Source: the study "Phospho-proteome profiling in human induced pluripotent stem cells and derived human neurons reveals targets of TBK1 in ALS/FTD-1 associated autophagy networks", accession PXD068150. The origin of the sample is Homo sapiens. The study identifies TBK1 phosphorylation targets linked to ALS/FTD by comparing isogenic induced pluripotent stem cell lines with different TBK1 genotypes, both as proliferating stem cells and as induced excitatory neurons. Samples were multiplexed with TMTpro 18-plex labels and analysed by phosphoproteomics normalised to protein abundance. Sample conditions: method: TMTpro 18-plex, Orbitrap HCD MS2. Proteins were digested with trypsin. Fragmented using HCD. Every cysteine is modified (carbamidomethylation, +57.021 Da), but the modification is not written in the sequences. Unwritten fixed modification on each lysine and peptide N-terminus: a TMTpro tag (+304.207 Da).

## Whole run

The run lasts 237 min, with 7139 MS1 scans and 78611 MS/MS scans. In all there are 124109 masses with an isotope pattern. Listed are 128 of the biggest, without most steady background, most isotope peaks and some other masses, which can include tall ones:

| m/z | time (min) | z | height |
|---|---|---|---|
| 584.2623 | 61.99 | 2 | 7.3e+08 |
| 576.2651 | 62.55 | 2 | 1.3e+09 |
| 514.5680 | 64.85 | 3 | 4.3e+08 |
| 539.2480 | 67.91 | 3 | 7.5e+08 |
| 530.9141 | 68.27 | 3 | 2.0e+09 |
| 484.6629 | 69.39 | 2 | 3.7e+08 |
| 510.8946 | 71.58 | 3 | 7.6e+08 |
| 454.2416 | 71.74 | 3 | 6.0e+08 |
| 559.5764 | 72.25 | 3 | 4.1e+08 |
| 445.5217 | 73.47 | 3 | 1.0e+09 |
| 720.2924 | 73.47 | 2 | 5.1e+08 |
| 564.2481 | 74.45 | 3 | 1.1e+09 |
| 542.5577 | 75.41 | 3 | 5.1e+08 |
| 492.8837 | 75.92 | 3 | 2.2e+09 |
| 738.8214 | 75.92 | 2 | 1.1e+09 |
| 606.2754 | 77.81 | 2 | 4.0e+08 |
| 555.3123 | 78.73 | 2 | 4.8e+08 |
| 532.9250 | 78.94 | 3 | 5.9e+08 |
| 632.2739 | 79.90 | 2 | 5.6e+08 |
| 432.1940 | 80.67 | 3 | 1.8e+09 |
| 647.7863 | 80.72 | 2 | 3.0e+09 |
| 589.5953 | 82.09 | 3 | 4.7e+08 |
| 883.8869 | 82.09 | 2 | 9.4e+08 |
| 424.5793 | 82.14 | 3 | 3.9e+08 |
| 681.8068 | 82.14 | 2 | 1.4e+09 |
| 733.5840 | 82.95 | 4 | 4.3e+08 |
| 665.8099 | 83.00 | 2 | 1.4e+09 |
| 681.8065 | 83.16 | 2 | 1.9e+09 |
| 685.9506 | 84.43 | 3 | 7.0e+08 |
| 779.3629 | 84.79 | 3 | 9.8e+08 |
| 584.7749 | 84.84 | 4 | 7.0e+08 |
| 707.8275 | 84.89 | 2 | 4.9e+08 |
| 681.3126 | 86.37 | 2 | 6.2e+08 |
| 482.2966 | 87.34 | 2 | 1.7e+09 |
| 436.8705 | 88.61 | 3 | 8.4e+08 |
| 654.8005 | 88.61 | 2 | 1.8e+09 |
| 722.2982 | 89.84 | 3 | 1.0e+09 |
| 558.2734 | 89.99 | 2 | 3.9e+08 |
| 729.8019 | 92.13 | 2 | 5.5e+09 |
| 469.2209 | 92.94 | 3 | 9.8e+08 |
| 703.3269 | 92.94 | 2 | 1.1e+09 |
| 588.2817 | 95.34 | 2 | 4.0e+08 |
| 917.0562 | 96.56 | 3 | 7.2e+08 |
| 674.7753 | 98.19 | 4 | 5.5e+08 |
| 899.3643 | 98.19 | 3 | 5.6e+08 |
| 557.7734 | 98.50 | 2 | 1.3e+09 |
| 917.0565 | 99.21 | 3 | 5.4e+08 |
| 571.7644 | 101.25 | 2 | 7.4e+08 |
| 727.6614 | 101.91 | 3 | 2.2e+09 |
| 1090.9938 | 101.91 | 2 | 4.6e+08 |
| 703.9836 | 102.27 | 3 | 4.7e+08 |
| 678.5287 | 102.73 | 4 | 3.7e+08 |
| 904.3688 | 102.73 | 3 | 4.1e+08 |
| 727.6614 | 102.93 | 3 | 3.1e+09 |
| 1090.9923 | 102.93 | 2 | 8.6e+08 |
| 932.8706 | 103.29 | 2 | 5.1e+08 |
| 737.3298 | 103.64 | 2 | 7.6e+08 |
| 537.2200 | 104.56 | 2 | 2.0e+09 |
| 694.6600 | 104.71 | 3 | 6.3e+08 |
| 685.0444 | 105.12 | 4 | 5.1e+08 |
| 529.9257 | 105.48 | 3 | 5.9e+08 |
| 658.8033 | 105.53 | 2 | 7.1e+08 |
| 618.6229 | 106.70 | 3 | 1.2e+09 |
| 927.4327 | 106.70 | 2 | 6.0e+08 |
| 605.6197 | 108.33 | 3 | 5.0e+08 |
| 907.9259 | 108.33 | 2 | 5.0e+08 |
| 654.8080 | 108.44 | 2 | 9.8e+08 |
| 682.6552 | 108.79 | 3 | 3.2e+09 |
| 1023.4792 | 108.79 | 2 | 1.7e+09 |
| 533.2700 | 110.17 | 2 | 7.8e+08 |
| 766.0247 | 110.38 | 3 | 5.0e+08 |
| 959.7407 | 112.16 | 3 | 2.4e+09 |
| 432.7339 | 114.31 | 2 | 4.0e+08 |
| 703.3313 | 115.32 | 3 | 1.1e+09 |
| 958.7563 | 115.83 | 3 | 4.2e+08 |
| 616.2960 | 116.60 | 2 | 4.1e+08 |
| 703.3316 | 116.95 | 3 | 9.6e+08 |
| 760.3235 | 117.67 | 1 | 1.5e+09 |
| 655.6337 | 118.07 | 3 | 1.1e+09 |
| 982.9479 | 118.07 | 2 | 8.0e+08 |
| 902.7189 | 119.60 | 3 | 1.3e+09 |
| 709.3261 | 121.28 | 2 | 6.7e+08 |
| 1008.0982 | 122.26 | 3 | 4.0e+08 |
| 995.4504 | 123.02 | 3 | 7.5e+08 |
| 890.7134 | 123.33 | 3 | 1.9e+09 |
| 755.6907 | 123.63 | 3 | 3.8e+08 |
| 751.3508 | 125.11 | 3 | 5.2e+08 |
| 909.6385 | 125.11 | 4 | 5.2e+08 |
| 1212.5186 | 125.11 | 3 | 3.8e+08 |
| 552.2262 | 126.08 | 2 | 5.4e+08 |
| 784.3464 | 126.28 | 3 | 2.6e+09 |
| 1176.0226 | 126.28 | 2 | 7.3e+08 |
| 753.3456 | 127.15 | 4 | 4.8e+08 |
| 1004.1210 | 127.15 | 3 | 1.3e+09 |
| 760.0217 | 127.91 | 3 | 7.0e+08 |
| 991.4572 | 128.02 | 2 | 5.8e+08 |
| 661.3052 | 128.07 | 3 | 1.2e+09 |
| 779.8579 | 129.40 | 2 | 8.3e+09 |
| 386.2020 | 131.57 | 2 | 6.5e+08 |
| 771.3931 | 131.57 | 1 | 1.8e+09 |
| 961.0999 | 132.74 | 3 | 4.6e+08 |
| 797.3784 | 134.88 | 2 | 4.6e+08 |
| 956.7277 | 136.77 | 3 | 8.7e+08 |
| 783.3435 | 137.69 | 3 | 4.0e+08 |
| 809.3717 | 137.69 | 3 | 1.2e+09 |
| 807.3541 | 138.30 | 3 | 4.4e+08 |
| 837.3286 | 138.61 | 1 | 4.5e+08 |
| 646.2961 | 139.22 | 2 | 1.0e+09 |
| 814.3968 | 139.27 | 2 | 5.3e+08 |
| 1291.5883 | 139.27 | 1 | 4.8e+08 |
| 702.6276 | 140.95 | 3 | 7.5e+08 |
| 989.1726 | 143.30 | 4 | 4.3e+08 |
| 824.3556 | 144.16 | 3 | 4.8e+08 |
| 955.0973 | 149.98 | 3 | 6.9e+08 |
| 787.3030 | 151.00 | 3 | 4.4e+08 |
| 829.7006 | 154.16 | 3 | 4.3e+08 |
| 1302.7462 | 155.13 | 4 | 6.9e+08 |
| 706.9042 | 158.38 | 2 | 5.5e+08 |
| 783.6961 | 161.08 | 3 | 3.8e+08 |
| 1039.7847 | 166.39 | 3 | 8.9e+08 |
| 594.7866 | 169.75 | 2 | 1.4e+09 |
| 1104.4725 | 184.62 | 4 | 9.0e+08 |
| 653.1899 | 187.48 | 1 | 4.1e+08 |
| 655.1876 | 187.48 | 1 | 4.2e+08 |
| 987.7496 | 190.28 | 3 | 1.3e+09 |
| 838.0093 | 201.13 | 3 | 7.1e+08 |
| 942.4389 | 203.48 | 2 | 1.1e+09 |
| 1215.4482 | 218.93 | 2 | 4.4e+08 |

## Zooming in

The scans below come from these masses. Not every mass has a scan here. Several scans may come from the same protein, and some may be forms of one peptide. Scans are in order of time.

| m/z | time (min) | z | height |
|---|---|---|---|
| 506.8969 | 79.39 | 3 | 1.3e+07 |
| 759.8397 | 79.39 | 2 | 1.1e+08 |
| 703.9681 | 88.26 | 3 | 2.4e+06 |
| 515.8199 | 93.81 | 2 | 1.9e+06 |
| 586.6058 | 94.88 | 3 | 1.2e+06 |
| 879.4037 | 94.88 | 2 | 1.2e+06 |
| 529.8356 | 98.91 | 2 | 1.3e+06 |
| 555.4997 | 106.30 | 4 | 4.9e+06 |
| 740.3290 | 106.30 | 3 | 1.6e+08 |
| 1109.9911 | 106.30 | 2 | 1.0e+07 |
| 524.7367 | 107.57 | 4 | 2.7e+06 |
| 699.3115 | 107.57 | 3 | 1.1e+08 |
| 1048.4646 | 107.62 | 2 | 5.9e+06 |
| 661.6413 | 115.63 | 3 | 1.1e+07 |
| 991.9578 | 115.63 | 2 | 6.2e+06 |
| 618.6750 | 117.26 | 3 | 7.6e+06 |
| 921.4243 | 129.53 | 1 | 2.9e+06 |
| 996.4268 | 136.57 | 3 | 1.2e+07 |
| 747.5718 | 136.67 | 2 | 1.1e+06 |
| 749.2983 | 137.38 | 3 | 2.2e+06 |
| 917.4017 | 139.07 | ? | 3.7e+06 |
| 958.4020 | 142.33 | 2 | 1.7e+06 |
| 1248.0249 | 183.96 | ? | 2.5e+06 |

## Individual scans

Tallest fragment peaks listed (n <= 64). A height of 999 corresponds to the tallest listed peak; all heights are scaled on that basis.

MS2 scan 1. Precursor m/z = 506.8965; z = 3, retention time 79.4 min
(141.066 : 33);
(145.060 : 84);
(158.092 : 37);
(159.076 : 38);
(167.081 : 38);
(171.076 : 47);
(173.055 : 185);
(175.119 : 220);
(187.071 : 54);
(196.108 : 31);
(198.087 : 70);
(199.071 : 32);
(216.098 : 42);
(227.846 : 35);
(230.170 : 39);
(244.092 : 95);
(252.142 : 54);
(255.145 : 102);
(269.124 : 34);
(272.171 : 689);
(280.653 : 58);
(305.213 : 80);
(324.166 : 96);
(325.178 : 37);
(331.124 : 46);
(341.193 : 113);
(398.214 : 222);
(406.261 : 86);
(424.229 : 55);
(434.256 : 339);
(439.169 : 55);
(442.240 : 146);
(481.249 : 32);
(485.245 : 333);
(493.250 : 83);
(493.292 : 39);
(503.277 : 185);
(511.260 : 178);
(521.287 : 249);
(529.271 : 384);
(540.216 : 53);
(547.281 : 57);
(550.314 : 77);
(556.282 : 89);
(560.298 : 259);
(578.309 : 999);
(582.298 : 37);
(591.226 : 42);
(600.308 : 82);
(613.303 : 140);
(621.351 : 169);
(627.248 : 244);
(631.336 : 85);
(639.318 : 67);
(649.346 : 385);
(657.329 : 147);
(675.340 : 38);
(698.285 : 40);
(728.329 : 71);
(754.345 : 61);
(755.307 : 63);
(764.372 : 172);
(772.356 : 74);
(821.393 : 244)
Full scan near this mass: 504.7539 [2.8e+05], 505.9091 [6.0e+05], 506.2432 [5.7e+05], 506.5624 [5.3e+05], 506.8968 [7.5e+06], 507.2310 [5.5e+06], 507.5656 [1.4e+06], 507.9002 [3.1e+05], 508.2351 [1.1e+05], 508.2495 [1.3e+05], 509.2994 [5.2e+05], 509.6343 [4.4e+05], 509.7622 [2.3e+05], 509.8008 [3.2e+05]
Match: ESGADGASTS[+79.9663]PR
Match confidence: firm
Ions assigned:
141.066 int AS-H2O
145.060 int SG
158.092 y_1-NH3
159.076 int AS
173.055 int DG
175.119 y_1
187.071 int AD
198.087 int SGA-H2O
216.098 int SGA
244.092 int GAD
255.145 y_2-NH3
272.171 y_2
305.213 intact tag
331.124 int SGAD
341.193 y_3-H3PO4
406.261 a_1
434.256 b_1
439.169 y_3
442.240 y_4-H3PO4
493.292 a_2
503.277 b_2-H2O
521.287 b_2
529.271 y_5-H3PO4
540.216 y_4
550.314 a_3
560.298 b_3-H2O
578.309 b_3
600.308 y_6-H3PO4
621.351 a_4
627.248 y_5
631.336 b_4-H2O
649.346 b_4
657.329 y_7-H3PO4
698.285 y_6
755.307 y_7
764.372 b_5
772.356 y_8-H3PO4
821.393 b_6

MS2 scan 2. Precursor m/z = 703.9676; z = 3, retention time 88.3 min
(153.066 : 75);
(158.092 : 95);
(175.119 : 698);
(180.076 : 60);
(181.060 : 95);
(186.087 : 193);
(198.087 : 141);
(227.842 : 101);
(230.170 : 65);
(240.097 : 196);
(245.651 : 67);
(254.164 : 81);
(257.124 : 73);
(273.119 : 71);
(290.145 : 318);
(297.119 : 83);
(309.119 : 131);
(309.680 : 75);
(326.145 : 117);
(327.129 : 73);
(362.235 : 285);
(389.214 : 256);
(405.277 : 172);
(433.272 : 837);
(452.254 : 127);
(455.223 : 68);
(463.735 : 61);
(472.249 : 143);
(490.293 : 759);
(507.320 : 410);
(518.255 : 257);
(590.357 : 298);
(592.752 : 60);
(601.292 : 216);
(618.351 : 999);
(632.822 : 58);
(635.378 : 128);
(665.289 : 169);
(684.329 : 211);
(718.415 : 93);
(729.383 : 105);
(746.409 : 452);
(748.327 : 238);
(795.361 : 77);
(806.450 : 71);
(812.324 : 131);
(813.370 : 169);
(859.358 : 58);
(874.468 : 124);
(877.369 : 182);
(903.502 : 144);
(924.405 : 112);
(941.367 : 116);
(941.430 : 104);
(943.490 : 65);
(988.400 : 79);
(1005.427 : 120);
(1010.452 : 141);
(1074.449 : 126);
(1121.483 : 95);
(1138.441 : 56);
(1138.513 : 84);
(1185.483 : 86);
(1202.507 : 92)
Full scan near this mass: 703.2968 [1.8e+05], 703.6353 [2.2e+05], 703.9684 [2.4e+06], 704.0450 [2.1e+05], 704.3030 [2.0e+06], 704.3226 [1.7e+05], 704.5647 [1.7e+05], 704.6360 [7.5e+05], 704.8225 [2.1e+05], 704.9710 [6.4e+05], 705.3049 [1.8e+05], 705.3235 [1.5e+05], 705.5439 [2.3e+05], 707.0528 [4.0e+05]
Match: GAGQQQS[+79.9663]QEM[+15.9949]M[+15.9949]EVDR
Match confidence: firm
Ions assigned:
158.092 y_1-NH3
175.119 y_1
186.087 int GQ
257.124 int QQ
273.119 y_2-NH3
290.145 y_2
362.235 b_1
389.214 y_3
405.277 a_2
433.272 b_2
490.293 b_3
518.255 y_4
590.357 a_4
601.292 y_5-CH4SO
618.351 b_4
665.289 y_5
718.415 a_5
729.383 b_5-NH3
746.409 b_5
748.327 y_6-CH4SO
812.324 y_6
874.468 b_6
877.369 y_7-CH4SO
941.367 y_7
943.490 b_7-H3PO4
1005.427 y_8-CH4SO
1138.441 y_9-H3PO4

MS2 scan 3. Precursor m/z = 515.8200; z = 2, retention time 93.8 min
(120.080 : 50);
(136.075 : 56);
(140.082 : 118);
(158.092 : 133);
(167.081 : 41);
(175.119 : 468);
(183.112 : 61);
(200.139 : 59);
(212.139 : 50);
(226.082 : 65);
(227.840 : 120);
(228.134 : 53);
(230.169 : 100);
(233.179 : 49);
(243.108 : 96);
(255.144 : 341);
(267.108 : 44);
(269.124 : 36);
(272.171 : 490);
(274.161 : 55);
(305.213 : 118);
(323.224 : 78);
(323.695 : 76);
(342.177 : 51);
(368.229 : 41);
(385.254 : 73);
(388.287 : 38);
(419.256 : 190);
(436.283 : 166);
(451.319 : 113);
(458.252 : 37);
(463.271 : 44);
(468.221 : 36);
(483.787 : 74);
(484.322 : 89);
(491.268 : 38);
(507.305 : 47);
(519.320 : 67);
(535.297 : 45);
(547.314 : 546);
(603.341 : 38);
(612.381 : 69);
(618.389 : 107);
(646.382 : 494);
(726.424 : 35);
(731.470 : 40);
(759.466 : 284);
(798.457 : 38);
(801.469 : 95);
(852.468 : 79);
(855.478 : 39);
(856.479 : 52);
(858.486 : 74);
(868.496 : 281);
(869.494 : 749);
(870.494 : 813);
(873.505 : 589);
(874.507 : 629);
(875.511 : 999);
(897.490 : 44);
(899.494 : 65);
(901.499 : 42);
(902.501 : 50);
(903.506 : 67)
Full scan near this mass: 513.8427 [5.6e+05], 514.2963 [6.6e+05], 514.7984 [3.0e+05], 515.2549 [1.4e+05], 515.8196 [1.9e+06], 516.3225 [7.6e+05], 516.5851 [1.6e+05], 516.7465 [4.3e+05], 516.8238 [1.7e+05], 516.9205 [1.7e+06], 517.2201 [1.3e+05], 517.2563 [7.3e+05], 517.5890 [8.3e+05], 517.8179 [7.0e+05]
Match: NGAVLPR
Match confidence: tentative
Lower-ranked matches: NGVALPR [speculative]
Ions assigned (best match):
158.092 y_1-NH3
175.119 y_1
228.134 int GAV
255.144 y_2-NH3
272.171 y_2
305.213 intact tag
368.229 y_3-NH3
385.254 y_3
419.256 b_1
484.322 y_4
507.305 parent-NH3 2+
519.320 a_3
547.314 b_3
612.381 y_6
618.389 a_4
646.382 b_4
731.470 a_5
759.466 b_5

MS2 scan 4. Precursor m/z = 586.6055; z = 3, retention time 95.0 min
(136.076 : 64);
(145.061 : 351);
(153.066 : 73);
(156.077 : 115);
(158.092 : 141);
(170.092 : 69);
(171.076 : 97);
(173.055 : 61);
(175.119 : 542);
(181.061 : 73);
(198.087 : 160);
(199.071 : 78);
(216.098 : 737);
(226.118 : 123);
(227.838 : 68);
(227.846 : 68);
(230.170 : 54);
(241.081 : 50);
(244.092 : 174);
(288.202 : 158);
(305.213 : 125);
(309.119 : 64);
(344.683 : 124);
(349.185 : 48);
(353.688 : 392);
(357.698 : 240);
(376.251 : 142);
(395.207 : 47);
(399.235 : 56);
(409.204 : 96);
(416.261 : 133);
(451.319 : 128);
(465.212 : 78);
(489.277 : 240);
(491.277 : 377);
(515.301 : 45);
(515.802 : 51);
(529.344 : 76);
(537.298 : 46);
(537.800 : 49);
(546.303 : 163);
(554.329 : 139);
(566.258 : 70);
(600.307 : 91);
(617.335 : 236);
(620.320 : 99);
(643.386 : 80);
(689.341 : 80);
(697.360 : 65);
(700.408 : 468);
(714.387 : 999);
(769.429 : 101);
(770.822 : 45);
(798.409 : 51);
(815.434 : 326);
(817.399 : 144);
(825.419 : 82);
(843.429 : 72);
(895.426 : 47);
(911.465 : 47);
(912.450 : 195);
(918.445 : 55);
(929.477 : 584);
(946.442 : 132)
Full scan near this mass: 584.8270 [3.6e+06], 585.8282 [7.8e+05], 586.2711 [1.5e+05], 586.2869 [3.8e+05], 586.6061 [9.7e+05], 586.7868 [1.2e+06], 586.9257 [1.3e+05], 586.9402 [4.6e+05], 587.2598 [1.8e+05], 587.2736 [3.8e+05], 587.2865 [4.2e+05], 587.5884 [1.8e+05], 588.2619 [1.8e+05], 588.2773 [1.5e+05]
Match: ADES[+79.9663]QEPQSQVR
Match confidence: firm
Ions assigned:
158.092 y_1-NH3
175.119 y_1
305.213 intact tag
349.185 y_6-NH3 2+
357.698 y_6 2+
376.251 b_1
489.277 y_4
491.277 b_2
600.307 y_5-NH3
617.335 y_5
620.320 b_3
689.341 b_4-H3PO4
697.360 y_6-NH3
714.387 y_6
817.399 b_5-H3PO4
825.419 y_7-H2O
843.429 y_7
946.442 b_6-H3PO4

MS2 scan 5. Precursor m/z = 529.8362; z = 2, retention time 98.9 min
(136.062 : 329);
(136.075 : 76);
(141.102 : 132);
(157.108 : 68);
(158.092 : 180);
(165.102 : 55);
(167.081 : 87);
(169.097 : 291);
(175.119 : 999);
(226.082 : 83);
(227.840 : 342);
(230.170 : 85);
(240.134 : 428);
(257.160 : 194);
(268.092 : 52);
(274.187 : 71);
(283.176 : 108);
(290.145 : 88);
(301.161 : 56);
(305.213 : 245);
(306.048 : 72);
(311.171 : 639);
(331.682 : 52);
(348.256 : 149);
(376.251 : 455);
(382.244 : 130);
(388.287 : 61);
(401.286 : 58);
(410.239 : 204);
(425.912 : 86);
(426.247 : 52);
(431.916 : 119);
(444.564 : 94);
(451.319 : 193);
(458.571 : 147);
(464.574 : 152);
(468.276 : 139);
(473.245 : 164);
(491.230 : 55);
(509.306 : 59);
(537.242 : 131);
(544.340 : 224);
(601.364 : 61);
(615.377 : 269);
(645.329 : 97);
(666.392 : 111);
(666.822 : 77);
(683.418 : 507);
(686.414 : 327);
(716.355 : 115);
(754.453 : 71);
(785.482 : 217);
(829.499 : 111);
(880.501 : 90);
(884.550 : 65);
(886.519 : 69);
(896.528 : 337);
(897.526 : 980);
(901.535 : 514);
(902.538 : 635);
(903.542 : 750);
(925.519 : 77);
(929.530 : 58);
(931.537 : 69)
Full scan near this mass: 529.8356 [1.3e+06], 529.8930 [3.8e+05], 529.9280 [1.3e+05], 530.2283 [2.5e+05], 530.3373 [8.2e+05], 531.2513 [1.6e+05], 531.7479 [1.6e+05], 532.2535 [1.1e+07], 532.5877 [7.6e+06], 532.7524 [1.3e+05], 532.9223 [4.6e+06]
Match: APAAAVVR
Match confidence: firm
Ions assigned:
157.108 y_1-H2O
158.092 y_1-NH3
175.119 y_1
240.134 int PAA
257.160 y_2-NH3
274.187 y_2
305.213 intact tag
311.171 int PAAA
348.256 a_1
376.251 b_1
410.239 int PAAAV
509.306 int PAAAVV
544.340 b_3
615.377 b_4
666.392 y_7-NH3
683.418 y_7
686.414 b_5
785.482 b_6
884.550 b_7

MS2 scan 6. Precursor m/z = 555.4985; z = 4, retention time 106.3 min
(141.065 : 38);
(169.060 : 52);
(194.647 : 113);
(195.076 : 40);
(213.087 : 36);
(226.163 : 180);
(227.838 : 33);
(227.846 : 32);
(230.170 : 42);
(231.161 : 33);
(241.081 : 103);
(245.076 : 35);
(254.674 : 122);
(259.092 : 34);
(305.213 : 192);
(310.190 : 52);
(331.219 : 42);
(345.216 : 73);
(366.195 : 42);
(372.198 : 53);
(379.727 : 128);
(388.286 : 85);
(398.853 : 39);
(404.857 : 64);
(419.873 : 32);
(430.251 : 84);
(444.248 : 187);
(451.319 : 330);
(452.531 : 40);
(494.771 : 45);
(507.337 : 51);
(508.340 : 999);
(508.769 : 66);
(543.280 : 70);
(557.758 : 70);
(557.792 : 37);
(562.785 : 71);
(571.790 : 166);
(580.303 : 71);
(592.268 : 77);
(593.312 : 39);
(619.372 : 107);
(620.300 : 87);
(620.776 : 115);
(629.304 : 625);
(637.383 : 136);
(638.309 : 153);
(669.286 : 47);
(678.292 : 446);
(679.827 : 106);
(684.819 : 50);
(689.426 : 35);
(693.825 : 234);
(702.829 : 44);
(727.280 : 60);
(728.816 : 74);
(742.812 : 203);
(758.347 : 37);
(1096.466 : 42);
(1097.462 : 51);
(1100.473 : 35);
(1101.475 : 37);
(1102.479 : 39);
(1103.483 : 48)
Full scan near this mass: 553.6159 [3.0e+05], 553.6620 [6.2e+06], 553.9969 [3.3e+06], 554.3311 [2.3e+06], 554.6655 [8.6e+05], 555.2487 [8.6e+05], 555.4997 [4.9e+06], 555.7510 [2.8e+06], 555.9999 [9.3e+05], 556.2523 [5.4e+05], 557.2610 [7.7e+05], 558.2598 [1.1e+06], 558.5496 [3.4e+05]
Match: RVES[+79.9663]EES[+79.9663]GDEEGK
Match confidence: firm
Ions assigned:
226.163 y_1 2+
231.161 b_1 2+
241.081 int EE-H2O
245.076 int DE
254.674 y_2 2+
259.092 int EE
305.213 intact tag
310.190 y_3-H2O 2+
345.216 b_3 2+
379.727 b_4-H3PO4 2+
444.248 b_5-H3PO4 2+
451.319 y_1
508.340 y_2
508.769 b_6-H3PO4 2+
557.758 b_6 2+
592.268 b_7-H3PO4 2+
619.372 y_3-H2O
620.776 b_8-H3PO4 2+
637.383 y_3
678.292 b_9-H3PO4 2+
689.426 b_3
727.280 b_9 2+
742.812 b_10-H3PO4 2+

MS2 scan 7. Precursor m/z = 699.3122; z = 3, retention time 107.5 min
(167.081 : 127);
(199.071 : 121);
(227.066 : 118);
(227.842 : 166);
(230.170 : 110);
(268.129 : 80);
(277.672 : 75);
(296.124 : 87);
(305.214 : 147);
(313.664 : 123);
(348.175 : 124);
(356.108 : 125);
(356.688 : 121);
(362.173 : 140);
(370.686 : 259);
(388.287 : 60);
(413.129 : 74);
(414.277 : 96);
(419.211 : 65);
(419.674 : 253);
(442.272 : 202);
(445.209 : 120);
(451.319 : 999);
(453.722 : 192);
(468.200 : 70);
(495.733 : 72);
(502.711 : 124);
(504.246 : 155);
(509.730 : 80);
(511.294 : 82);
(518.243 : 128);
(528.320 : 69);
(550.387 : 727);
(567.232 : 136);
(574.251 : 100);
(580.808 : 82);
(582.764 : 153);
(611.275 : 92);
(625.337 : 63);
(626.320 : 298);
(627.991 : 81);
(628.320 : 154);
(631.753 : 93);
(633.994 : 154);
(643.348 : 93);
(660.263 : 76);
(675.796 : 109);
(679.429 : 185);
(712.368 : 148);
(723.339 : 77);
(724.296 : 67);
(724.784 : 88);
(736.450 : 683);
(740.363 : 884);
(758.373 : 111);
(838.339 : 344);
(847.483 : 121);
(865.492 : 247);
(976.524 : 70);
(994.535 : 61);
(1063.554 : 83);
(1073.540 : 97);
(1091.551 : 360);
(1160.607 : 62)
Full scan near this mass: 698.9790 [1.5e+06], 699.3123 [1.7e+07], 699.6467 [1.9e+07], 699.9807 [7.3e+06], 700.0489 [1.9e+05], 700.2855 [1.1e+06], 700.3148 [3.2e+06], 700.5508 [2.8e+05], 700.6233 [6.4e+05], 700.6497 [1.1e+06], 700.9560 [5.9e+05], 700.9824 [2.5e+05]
Match: HS[+79.9663]DNPS[+79.9663]EEGEVK
Match confidence: firm
Ions assigned:
305.214 intact tag
313.664 b_3-H3PO4 2+
370.686 b_4-H3PO4 2+
414.277 a_1
419.211 b_5-H3PO4 2+
419.674 b_4 2+
442.272 b_1
451.319 y_1
468.200 b_5 2+
502.711 b_6-H3PO4 2+
511.294 b_2-H3PO4
550.387 y_2
567.232 b_7-H3PO4 2+
580.808 y_8-H3PO4 2+
626.320 b_3-H3PO4
631.753 b_8-H3PO4 2+
660.263 b_9-H3PO4 2+
679.429 y_3
724.296 b_3
724.784 b_10-H3PO4 2+
736.450 y_4
740.363 b_4-H3PO4
838.339 b_4
847.483 y_5-H2O
865.492 y_5
976.524 y_6-H2O
994.535 y_6
1063.554 y_7-H3PO4
1160.607 y_8-H3PO4

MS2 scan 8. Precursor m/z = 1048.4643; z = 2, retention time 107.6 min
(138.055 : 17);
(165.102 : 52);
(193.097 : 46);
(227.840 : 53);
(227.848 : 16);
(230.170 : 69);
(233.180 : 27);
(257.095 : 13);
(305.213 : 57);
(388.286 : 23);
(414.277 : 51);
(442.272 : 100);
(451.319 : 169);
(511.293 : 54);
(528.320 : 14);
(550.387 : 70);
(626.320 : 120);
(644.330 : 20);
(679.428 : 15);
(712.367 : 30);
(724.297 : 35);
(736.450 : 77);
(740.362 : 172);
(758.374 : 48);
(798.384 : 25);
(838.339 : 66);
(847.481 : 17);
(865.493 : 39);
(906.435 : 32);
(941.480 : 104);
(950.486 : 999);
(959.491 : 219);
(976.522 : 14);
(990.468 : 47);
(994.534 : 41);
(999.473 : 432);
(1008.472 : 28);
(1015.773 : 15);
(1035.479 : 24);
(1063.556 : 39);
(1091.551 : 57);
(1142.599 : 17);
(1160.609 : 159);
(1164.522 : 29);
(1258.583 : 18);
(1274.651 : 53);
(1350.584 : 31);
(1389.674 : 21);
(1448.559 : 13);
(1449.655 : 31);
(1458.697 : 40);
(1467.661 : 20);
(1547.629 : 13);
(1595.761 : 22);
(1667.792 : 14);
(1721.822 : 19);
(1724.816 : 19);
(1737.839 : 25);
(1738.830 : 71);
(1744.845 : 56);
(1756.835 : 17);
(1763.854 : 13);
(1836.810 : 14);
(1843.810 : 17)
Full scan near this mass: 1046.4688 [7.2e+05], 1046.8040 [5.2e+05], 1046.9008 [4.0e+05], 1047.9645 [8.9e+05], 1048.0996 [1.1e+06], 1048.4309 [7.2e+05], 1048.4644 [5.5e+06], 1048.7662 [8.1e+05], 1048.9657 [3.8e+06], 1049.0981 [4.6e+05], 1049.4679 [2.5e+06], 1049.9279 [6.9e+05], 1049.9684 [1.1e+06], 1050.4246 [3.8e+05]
The same neutral mass as scan 7, at another charge and at about the same time. The peaks in common include scan 7's b_3, b_4, y_1, y_2, y_3, y_4, y_5 and y_6.
Match: HS[+79.9663]DNPS[+79.9663]EEGEVK
Match confidence: firm
Ions assigned:
305.213 intact tag
414.277 a_1
442.272 b_1
451.319 y_1
511.293 b_2-H3PO4
550.387 y_2
626.320 b_3-H3PO4
679.428 y_3
724.297 b_3
736.450 y_4
740.362 b_4-H3PO4
838.339 b_4
847.481 y_5-H2O
865.493 y_5
976.522 y_6-H2O
994.534 y_6
999.473 parent-H3PO4 2+
1063.556 y_7-H3PO4
1160.609 y_8-H3PO4
1258.583 y_8
1274.651 y_9-H3PO4
1389.674 y_10-H3PO4
1448.559 b_10-H3PO4
1547.629 b_11-H3PO4

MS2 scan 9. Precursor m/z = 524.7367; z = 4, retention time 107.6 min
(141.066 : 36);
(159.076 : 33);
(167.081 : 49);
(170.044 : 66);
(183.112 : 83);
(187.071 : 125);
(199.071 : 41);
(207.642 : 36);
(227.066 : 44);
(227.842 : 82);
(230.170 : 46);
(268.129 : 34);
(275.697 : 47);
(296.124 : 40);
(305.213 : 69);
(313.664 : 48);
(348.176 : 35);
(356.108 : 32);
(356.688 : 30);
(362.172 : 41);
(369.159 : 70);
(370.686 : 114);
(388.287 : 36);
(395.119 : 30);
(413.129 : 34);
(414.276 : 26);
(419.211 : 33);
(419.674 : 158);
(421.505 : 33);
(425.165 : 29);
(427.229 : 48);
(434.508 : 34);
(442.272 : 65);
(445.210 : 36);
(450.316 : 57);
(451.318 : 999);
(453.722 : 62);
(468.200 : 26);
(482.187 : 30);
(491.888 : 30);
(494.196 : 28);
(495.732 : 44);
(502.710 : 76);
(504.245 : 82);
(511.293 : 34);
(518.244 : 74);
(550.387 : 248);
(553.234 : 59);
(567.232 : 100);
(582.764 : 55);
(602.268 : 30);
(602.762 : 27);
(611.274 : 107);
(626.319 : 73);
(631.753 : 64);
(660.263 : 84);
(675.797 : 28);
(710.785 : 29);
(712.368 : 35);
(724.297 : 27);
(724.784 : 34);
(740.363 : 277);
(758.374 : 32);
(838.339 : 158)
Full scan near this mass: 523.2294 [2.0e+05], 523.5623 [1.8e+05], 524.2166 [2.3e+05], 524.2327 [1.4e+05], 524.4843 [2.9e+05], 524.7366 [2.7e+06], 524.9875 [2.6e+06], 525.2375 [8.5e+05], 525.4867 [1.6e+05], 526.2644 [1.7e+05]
Same neutral mass as scan 7, in a different charge state and at about the same time. Recurring here: scan 7's b_1, b_3, b_4, b_4 2+, b_5 2+, y_1 and y_2.
Match: HS[+79.9663]DNPS[+79.9663]EEGEVK
Match confidence: firm
Ions assigned:
159.076 int EG-CO
187.071 int EG
275.697 y_2 2+
305.213 intact tag
313.664 b_3-H3PO4 2+
370.686 b_4-H3PO4 2+
414.276 a_1
419.211 b_5-H3PO4 2+
419.674 b_4 2+
442.272 b_1
451.318 y_1
468.200 b_5 2+
502.710 b_6-H3PO4 2+
511.293 b_2-H3PO4
550.387 y_2
567.232 b_7-H3PO4 2+
626.319 b_3-H3PO4
631.753 b_8-H3PO4 2+
660.263 b_9-H3PO4 2+
724.297 b_3
724.784 b_10-H3PO4 2+
740.363 b_4-H3PO4
838.339 b_4

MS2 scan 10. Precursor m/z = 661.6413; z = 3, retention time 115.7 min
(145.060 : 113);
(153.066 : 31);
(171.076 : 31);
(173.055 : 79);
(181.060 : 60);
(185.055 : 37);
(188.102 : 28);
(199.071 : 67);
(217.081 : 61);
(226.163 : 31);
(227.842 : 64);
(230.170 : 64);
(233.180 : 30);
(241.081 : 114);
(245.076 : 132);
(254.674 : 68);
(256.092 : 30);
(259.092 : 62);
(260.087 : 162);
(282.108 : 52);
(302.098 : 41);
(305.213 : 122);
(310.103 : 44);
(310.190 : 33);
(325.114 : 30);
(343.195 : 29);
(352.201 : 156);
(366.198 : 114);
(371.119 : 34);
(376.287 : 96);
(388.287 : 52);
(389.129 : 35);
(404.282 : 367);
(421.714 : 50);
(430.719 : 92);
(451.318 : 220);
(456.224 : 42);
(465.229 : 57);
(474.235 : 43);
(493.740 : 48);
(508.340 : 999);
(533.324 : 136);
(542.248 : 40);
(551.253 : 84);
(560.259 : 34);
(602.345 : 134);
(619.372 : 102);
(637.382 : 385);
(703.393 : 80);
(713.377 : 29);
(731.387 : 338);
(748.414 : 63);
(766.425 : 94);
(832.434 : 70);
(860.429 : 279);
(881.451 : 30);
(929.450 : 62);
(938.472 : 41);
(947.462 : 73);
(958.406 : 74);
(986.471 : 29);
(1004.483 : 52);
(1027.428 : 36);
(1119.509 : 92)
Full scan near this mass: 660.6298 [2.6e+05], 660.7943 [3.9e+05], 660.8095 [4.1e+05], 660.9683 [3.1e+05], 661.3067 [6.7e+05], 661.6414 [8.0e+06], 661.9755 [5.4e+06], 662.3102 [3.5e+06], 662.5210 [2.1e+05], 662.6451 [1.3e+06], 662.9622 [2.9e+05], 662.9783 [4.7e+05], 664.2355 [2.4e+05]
Compared with scan 6, the neutral mass is about 236.06 Da lighter. Shared peaks include scan 6's y_1, y_1 2+, y_2, y_2 2+ and y_3.
Match: VES[+79.9663]EESGDEEGK
Match confidence: firm
Ions assigned:
145.060 int SG
173.055 int GD
199.071 int ES-H2O
217.081 int ES
226.163 y_1 2+
241.081 int EE-H2O
245.076 int DE
254.674 y_2 2+
259.092 int EE
260.087 int SGD
302.098 int GDE
305.213 intact tag
310.190 y_3-H2O 2+
376.287 a_1
389.129 int ESGD
404.282 b_1
451.318 y_1
508.340 y_2
533.324 b_2
602.345 b_3-H3PO4
619.372 y_3-H2O
637.382 y_3
731.387 b_4-H3PO4
748.414 y_4-H2O
766.425 y_4
860.429 b_5-H3PO4
881.451 y_5
938.472 y_6
947.462 b_6-H3PO4
958.406 b_5
1004.483 b_7-H3PO4
1027.428 b_6-H2O
1119.509 b_8-H3PO4

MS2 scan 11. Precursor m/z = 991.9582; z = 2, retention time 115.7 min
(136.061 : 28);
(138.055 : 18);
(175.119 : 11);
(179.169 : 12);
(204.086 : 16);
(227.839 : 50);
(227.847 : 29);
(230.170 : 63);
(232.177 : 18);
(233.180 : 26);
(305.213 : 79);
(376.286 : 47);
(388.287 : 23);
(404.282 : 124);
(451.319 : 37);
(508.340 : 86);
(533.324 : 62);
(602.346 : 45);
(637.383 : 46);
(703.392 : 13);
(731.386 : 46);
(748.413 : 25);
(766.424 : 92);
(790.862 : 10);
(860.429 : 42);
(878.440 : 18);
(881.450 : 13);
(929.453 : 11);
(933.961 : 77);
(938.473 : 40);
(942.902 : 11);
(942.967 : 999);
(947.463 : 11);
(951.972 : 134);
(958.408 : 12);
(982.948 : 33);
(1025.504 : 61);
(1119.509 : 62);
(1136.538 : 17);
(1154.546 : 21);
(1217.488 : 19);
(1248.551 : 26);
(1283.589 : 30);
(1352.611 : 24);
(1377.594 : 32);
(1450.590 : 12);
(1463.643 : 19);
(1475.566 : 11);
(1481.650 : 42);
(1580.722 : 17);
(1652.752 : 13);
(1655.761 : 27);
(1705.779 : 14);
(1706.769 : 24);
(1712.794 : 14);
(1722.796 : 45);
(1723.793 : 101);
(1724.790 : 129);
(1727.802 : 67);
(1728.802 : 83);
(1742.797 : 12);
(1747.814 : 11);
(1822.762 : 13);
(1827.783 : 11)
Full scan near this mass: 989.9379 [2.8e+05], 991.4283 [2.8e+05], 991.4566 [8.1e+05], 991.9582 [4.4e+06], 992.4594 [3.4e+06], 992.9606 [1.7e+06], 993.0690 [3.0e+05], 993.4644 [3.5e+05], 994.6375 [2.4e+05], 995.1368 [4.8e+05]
Same neutral mass as scan 10, at another charge and at about the same time. The peaks in common include scan 10's b_2, b_5, y_1, y_2, y_3, y_4, y_5 and y_6.
Match: VES[+79.9663]EESGDEEGK
Match confidence: firm
Ions assigned:
305.213 intact tag
376.286 a_1
404.282 b_1
451.319 y_1
508.340 y_2
533.324 b_2
602.346 b_3-H3PO4
637.383 y_3
731.386 b_4-H3PO4
748.413 y_4-H2O
766.424 y_4
860.429 b_5-H3PO4
881.450 y_5
938.473 y_6
942.967 parent-H3PO4 2+
947.463 b_6-H3PO4
958.408 b_5
982.948 parent-H2O 2+
1025.504 y_7
1119.509 b_8-H3PO4
1136.538 y_8-H2O
1154.546 y_8
1217.488 b_8
1248.551 b_9-H3PO4
1283.589 y_9
1352.611 y_10-H3PO4
1377.594 b_10-H3PO4
1450.590 y_10
1475.566 b_10
1481.650 y_11-H3PO4

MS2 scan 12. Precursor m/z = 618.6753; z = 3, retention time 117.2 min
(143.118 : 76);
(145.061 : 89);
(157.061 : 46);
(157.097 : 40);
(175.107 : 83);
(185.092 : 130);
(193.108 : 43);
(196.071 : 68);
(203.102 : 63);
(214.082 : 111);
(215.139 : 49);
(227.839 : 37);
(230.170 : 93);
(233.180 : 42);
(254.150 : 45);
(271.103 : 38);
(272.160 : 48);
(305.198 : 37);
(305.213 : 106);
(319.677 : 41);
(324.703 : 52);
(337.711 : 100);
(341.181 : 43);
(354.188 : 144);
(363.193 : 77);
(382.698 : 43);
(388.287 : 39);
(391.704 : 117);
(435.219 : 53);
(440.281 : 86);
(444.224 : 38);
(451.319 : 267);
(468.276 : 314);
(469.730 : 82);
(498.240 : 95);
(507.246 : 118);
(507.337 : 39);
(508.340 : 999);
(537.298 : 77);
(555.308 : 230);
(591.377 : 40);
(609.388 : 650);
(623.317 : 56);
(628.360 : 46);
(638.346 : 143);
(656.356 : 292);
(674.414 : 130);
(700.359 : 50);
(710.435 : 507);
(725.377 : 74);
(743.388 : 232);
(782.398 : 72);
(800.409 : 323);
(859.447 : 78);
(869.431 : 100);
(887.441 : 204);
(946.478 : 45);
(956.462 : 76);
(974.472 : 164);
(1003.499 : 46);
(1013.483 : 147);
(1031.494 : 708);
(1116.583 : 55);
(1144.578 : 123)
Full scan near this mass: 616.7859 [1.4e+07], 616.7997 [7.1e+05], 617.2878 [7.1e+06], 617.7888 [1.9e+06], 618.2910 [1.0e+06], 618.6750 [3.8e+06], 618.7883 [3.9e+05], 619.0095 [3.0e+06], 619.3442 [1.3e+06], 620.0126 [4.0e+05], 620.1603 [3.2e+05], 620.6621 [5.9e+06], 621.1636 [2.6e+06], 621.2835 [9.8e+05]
Match: YSTSGSSGLTTGK
Match confidence: firm
Ions assigned:
145.061 int SG
175.107 int TT-CO
185.092 int TT-H2O
203.102 int TT
215.139 int LT
254.150 int GLT-H2O
272.160 int GLT
305.198 y_3 2+
305.213 intact tag
440.281 a_1
451.319 y_1
468.276 b_1
508.340 y_2
537.298 b_2-H2O
555.308 b_2
591.377 y_3-H2O
609.388 y_3
628.360 a_3
638.346 b_3-H2O
656.356 b_3
710.435 y_4
725.377 b_4-H2O
743.388 b_4
782.398 b_5-H2O
800.409 b_5
859.447 a_6
869.431 b_6-H2O
887.441 b_6
946.478 a_7
956.462 b_7-H2O
974.472 b_7
1003.499 a_8
1013.483 b_8-H2O
1031.494 b_8
1116.583 a_9
1144.578 b_9

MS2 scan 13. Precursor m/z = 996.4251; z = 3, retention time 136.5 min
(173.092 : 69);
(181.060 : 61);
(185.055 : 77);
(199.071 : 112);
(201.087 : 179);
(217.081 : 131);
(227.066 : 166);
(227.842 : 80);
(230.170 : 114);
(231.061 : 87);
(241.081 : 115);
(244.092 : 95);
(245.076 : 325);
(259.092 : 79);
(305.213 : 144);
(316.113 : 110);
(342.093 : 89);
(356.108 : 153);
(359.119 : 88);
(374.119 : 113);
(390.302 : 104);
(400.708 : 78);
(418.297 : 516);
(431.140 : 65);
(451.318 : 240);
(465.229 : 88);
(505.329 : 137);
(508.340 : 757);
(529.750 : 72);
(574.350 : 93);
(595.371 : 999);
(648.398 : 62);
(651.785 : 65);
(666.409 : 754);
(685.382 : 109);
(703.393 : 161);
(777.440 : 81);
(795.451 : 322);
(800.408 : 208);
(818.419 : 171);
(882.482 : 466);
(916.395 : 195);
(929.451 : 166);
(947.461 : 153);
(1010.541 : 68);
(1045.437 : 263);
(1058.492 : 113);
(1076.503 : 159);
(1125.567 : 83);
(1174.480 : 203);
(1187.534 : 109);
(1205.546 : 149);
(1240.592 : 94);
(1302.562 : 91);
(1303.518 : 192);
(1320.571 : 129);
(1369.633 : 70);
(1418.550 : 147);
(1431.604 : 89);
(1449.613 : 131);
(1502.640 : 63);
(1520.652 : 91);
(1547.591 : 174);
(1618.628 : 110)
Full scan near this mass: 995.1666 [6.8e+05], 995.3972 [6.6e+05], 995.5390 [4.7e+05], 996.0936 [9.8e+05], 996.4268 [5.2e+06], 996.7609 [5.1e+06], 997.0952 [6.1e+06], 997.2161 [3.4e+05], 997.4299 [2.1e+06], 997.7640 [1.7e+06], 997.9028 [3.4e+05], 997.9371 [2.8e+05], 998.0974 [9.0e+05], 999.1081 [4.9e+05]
Match: LSS[+79.9663]EDEEEDEAEDDQSEASGK
Match confidence: firm
Ions assigned:
173.092 int EA-CO
199.071 int SE-H2O
201.087 int EA
217.081 int SE
227.066 int ED-H2O
231.061 int DD
241.081 int EE-H2O
244.092 int DQ
245.076 int ED
259.092 int EE
305.213 intact tag
316.113 int DEA
356.108 int EDE-H2O
359.119 int DDQ
374.119 int EDE
390.302 a_1
418.297 b_1
431.140 int AEDD
451.318 y_1
505.329 b_2
508.340 y_2
574.350 b_3-H3PO4
595.371 y_3
648.398 y_4-H2O
666.409 y_4
703.393 b_4-H3PO4
777.440 y_5-H2O
795.451 y_5
818.419 b_5-H3PO4
882.482 y_6
916.395 b_5
947.461 b_6-H3PO4
1010.541 y_7
1045.437 b_6
1076.503 b_7-H3PO4
1125.567 y_8
1174.480 b_7
1205.546 b_8-H3PO4
1240.592 y_9
1303.518 b_8
1320.571 b_9-H3PO4
1369.633 y_10
1418.550 b_9
1449.613 b_10-H3PO4
1520.652 b_11-H3PO4
1547.591 b_10
1618.628 b_11

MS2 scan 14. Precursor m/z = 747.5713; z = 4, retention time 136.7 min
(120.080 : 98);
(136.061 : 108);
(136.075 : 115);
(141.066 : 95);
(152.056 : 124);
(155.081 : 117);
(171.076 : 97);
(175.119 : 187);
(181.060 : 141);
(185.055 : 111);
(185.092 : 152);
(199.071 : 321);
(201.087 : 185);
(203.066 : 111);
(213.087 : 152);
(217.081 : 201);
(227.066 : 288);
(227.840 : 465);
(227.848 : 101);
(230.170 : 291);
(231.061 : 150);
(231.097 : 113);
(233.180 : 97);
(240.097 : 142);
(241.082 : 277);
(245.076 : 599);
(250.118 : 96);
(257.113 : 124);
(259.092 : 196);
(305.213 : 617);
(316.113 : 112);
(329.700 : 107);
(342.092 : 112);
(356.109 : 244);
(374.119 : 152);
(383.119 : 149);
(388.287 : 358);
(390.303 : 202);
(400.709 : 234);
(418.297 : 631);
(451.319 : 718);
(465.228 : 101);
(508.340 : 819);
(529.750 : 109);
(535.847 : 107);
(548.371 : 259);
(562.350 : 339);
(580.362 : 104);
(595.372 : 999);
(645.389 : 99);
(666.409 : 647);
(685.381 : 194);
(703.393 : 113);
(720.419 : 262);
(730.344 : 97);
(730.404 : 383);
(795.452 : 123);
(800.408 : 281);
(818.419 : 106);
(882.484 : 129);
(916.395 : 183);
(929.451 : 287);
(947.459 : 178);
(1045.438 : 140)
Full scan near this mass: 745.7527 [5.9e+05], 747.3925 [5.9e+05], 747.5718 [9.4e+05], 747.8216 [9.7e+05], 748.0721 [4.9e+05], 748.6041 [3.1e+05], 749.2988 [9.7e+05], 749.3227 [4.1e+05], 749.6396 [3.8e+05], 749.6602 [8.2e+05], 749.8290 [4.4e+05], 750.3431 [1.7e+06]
Same neutral mass as scan 13, at another charge and at about the same time. Shared peaks include that scan's b_5, b_6, y_1, y_2, y_3, y_4, y_5 and y_6.
Match: LSS[+79.9663]EDEEEDEAEDDQSEASGK
Match confidence: fair
Lower-ranked matches: LS[+79.9663]SEDEEEDEAEDDQSEASGK [speculative]
Ions assigned (best match):
305.213 intact tag
316.113 int DEA
356.109 int EDE-H2O
374.119 int EDE
390.303 a_1
418.297 b_1
451.319 y_1
508.340 y_2
595.372 y_3
666.409 y_4
703.393 b_4-H3PO4
795.452 y_5
818.419 b_5-H3PO4
882.484 y_6
916.395 b_5
947.459 b_6-H3PO4
1045.438 b_6

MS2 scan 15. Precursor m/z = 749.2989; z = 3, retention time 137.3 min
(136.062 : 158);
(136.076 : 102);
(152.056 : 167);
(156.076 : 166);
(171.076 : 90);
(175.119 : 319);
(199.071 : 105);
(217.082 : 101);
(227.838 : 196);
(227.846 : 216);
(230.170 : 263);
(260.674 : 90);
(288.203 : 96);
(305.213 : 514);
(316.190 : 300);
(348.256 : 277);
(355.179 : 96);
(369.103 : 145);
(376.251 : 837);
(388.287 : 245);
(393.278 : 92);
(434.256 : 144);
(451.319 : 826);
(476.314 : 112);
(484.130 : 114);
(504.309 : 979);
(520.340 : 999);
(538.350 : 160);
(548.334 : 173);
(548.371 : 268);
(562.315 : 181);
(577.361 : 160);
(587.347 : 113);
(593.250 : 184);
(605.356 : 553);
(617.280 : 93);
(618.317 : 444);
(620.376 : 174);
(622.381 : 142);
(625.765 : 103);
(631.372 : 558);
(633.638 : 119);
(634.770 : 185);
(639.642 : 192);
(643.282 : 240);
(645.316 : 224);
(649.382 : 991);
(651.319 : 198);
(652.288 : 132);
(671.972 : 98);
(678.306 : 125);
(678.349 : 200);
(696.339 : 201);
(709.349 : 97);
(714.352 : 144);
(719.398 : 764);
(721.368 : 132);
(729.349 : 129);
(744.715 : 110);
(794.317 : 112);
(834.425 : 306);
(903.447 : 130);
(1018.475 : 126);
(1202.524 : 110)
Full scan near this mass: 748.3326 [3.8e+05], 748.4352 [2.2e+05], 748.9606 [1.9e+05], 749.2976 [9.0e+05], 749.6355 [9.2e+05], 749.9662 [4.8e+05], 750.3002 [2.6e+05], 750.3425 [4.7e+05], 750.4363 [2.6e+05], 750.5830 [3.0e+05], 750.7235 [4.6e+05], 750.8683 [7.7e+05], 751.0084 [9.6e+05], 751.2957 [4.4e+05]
Match: AQTNDS[+79.9663]DS[+79.9663]DTES[+79.9663]K
Match confidence: fair
Lower-ranked matches: AQTNDS[+79.9663]DSDT[+79.9663]ES[+79.9663]K [speculative]; AQTNDSDS[+79.9663]DT[+79.9663]ES[+79.9663]K [speculative]
Ions assigned (best match):
199.071 int DT-H2O
217.082 int DT
260.674 y_2-H3PO4 2+
305.213 intact tag
348.256 a_1
376.251 b_1
451.319 y_1
476.314 a_2
504.309 b_2
520.340 y_2-H3PO4
577.361 a_3
587.347 b_3-H2O
605.356 b_3
618.317 y_2
649.382 y_3-H3PO4
719.398 b_4
729.349 y_3-H2O
834.425 b_5
903.447 b_6-H3PO4
1018.475 b_7-H3PO4

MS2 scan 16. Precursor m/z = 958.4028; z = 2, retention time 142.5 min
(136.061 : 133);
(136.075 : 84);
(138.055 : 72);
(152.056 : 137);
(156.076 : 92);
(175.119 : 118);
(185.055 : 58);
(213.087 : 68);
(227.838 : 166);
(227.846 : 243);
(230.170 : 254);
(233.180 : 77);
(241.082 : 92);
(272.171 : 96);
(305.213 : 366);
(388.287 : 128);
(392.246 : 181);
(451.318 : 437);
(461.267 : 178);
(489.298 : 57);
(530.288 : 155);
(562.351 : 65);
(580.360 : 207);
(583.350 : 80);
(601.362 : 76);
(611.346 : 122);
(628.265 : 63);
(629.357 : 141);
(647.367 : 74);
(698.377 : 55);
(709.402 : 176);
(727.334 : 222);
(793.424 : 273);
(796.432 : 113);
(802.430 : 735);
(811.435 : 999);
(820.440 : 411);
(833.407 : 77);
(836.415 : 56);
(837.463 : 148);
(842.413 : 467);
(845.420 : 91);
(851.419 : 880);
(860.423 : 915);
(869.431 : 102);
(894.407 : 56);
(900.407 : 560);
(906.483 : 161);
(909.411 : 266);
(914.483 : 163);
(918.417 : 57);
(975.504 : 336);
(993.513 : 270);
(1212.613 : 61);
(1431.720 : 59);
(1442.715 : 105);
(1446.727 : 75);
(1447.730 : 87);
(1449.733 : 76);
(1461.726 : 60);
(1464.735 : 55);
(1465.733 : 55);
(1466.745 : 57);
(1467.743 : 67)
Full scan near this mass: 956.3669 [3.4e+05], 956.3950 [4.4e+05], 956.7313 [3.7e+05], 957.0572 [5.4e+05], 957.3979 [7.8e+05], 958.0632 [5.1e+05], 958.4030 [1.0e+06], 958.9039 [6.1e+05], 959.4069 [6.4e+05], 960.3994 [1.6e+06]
Match: SS[+79.9663]S[+79.9663]VSS[+79.9663]QEEK
Match confidence: good
Lower-ranked matches: SS[+79.9663]S[+79.9663]VS[+79.9663]SQEEK [speculative]
Ions assigned (best match):
305.213 intact tag
392.246 b_1
451.318 y_1
461.267 b_2-H3PO4
562.351 y_2-H2O
580.360 y_2
628.265 b_3-H3PO4
709.402 y_3
727.334 b_4-H3PO4
820.440 y_4-NH3
837.463 y_4
906.483 y_5-H3PO4
909.411 parent-H3PO4 2+
993.513 y_6-H3PO4

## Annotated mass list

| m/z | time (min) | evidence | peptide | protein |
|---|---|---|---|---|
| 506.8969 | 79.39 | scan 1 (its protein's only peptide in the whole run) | ESGADGASTS[+79.9663]PR | TADA3 (rests on one peptide) |
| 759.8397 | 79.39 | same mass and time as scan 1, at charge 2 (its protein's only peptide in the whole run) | ESGADGASTS[+79.9663]PR | TADA3 (rests on one peptide) |
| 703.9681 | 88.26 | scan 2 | GAGQQQS[+79.9663]QEM[+15.9949]M[+15.9949]EVDR | PPP1R7 |
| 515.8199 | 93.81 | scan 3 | NGAVLPR (uncertain) | - |
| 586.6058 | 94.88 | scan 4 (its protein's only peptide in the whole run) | ADES[+79.9663]QEPQSQVR | MAN1C1 (rests on one peptide) |
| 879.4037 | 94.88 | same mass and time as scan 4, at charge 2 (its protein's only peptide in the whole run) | ADES[+79.9663]QEPQSQVR | MAN1C1 (rests on one peptide) |
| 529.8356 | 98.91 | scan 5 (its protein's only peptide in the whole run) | APAAAVVR | DHX29 (rests on one peptide) |
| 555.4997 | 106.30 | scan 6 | RVES[+79.9663]EES[+79.9663]GDEEGK | PPP1R7 |
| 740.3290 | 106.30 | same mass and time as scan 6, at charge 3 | RVES[+79.9663]EES[+79.9663]GDEEGK | PPP1R7 |
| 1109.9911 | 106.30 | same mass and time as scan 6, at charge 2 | RVES[+79.9663]EES[+79.9663]GDEEGK | PPP1R7 |
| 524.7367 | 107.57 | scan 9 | HS[+79.9663]DNPS[+79.9663]EEGEVK | CHD2 |
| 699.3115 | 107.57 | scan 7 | HS[+79.9663]DNPS[+79.9663]EEGEVK | CHD2 |
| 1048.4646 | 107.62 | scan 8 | HS[+79.9663]DNPS[+79.9663]EEGEVK | CHD2 |
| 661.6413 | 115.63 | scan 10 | VES[+79.9663]EESGDEEGK | PPP1R7 |
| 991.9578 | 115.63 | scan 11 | VES[+79.9663]EESGDEEGK | PPP1R7 |
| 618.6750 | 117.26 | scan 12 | YSTSGSSGLTTGK | IMMT |
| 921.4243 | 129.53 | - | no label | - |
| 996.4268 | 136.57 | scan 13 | LSS[+79.9663]EDEEEDEAEDDQSEASGK | NGDN |
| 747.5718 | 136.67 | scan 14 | LSS[+79.9663]EDEEEDEAEDDQSEASGK (site uncertain) | NGDN |
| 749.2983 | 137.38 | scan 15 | AQTNDS[+79.9663]DS[+79.9663]DTES[+79.9663]K (site uncertain) | CHD2 |
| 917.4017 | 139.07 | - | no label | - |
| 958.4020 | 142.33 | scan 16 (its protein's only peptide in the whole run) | SS[+79.9663]S[+79.9663]VSS[+79.9663]QEEK (site uncertain) | TSC2 (rests on one peptide) |
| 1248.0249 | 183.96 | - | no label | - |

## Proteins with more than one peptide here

- Scans 2, 6, 10 and 11: 3 peptides of Protein phosphatase 1 regulatory subunit 7 (PPP1R7, Q15435). These scans cover residues 6-33 of its 360 residues.
- Scans 7, 8, 9 and 15: 2 peptides of Chromodomain-helicase-DNA-binding protein 2 (CHD2, O14647). These scans cover residues 1080-1092 and 1368-1379 of its 1828 residues.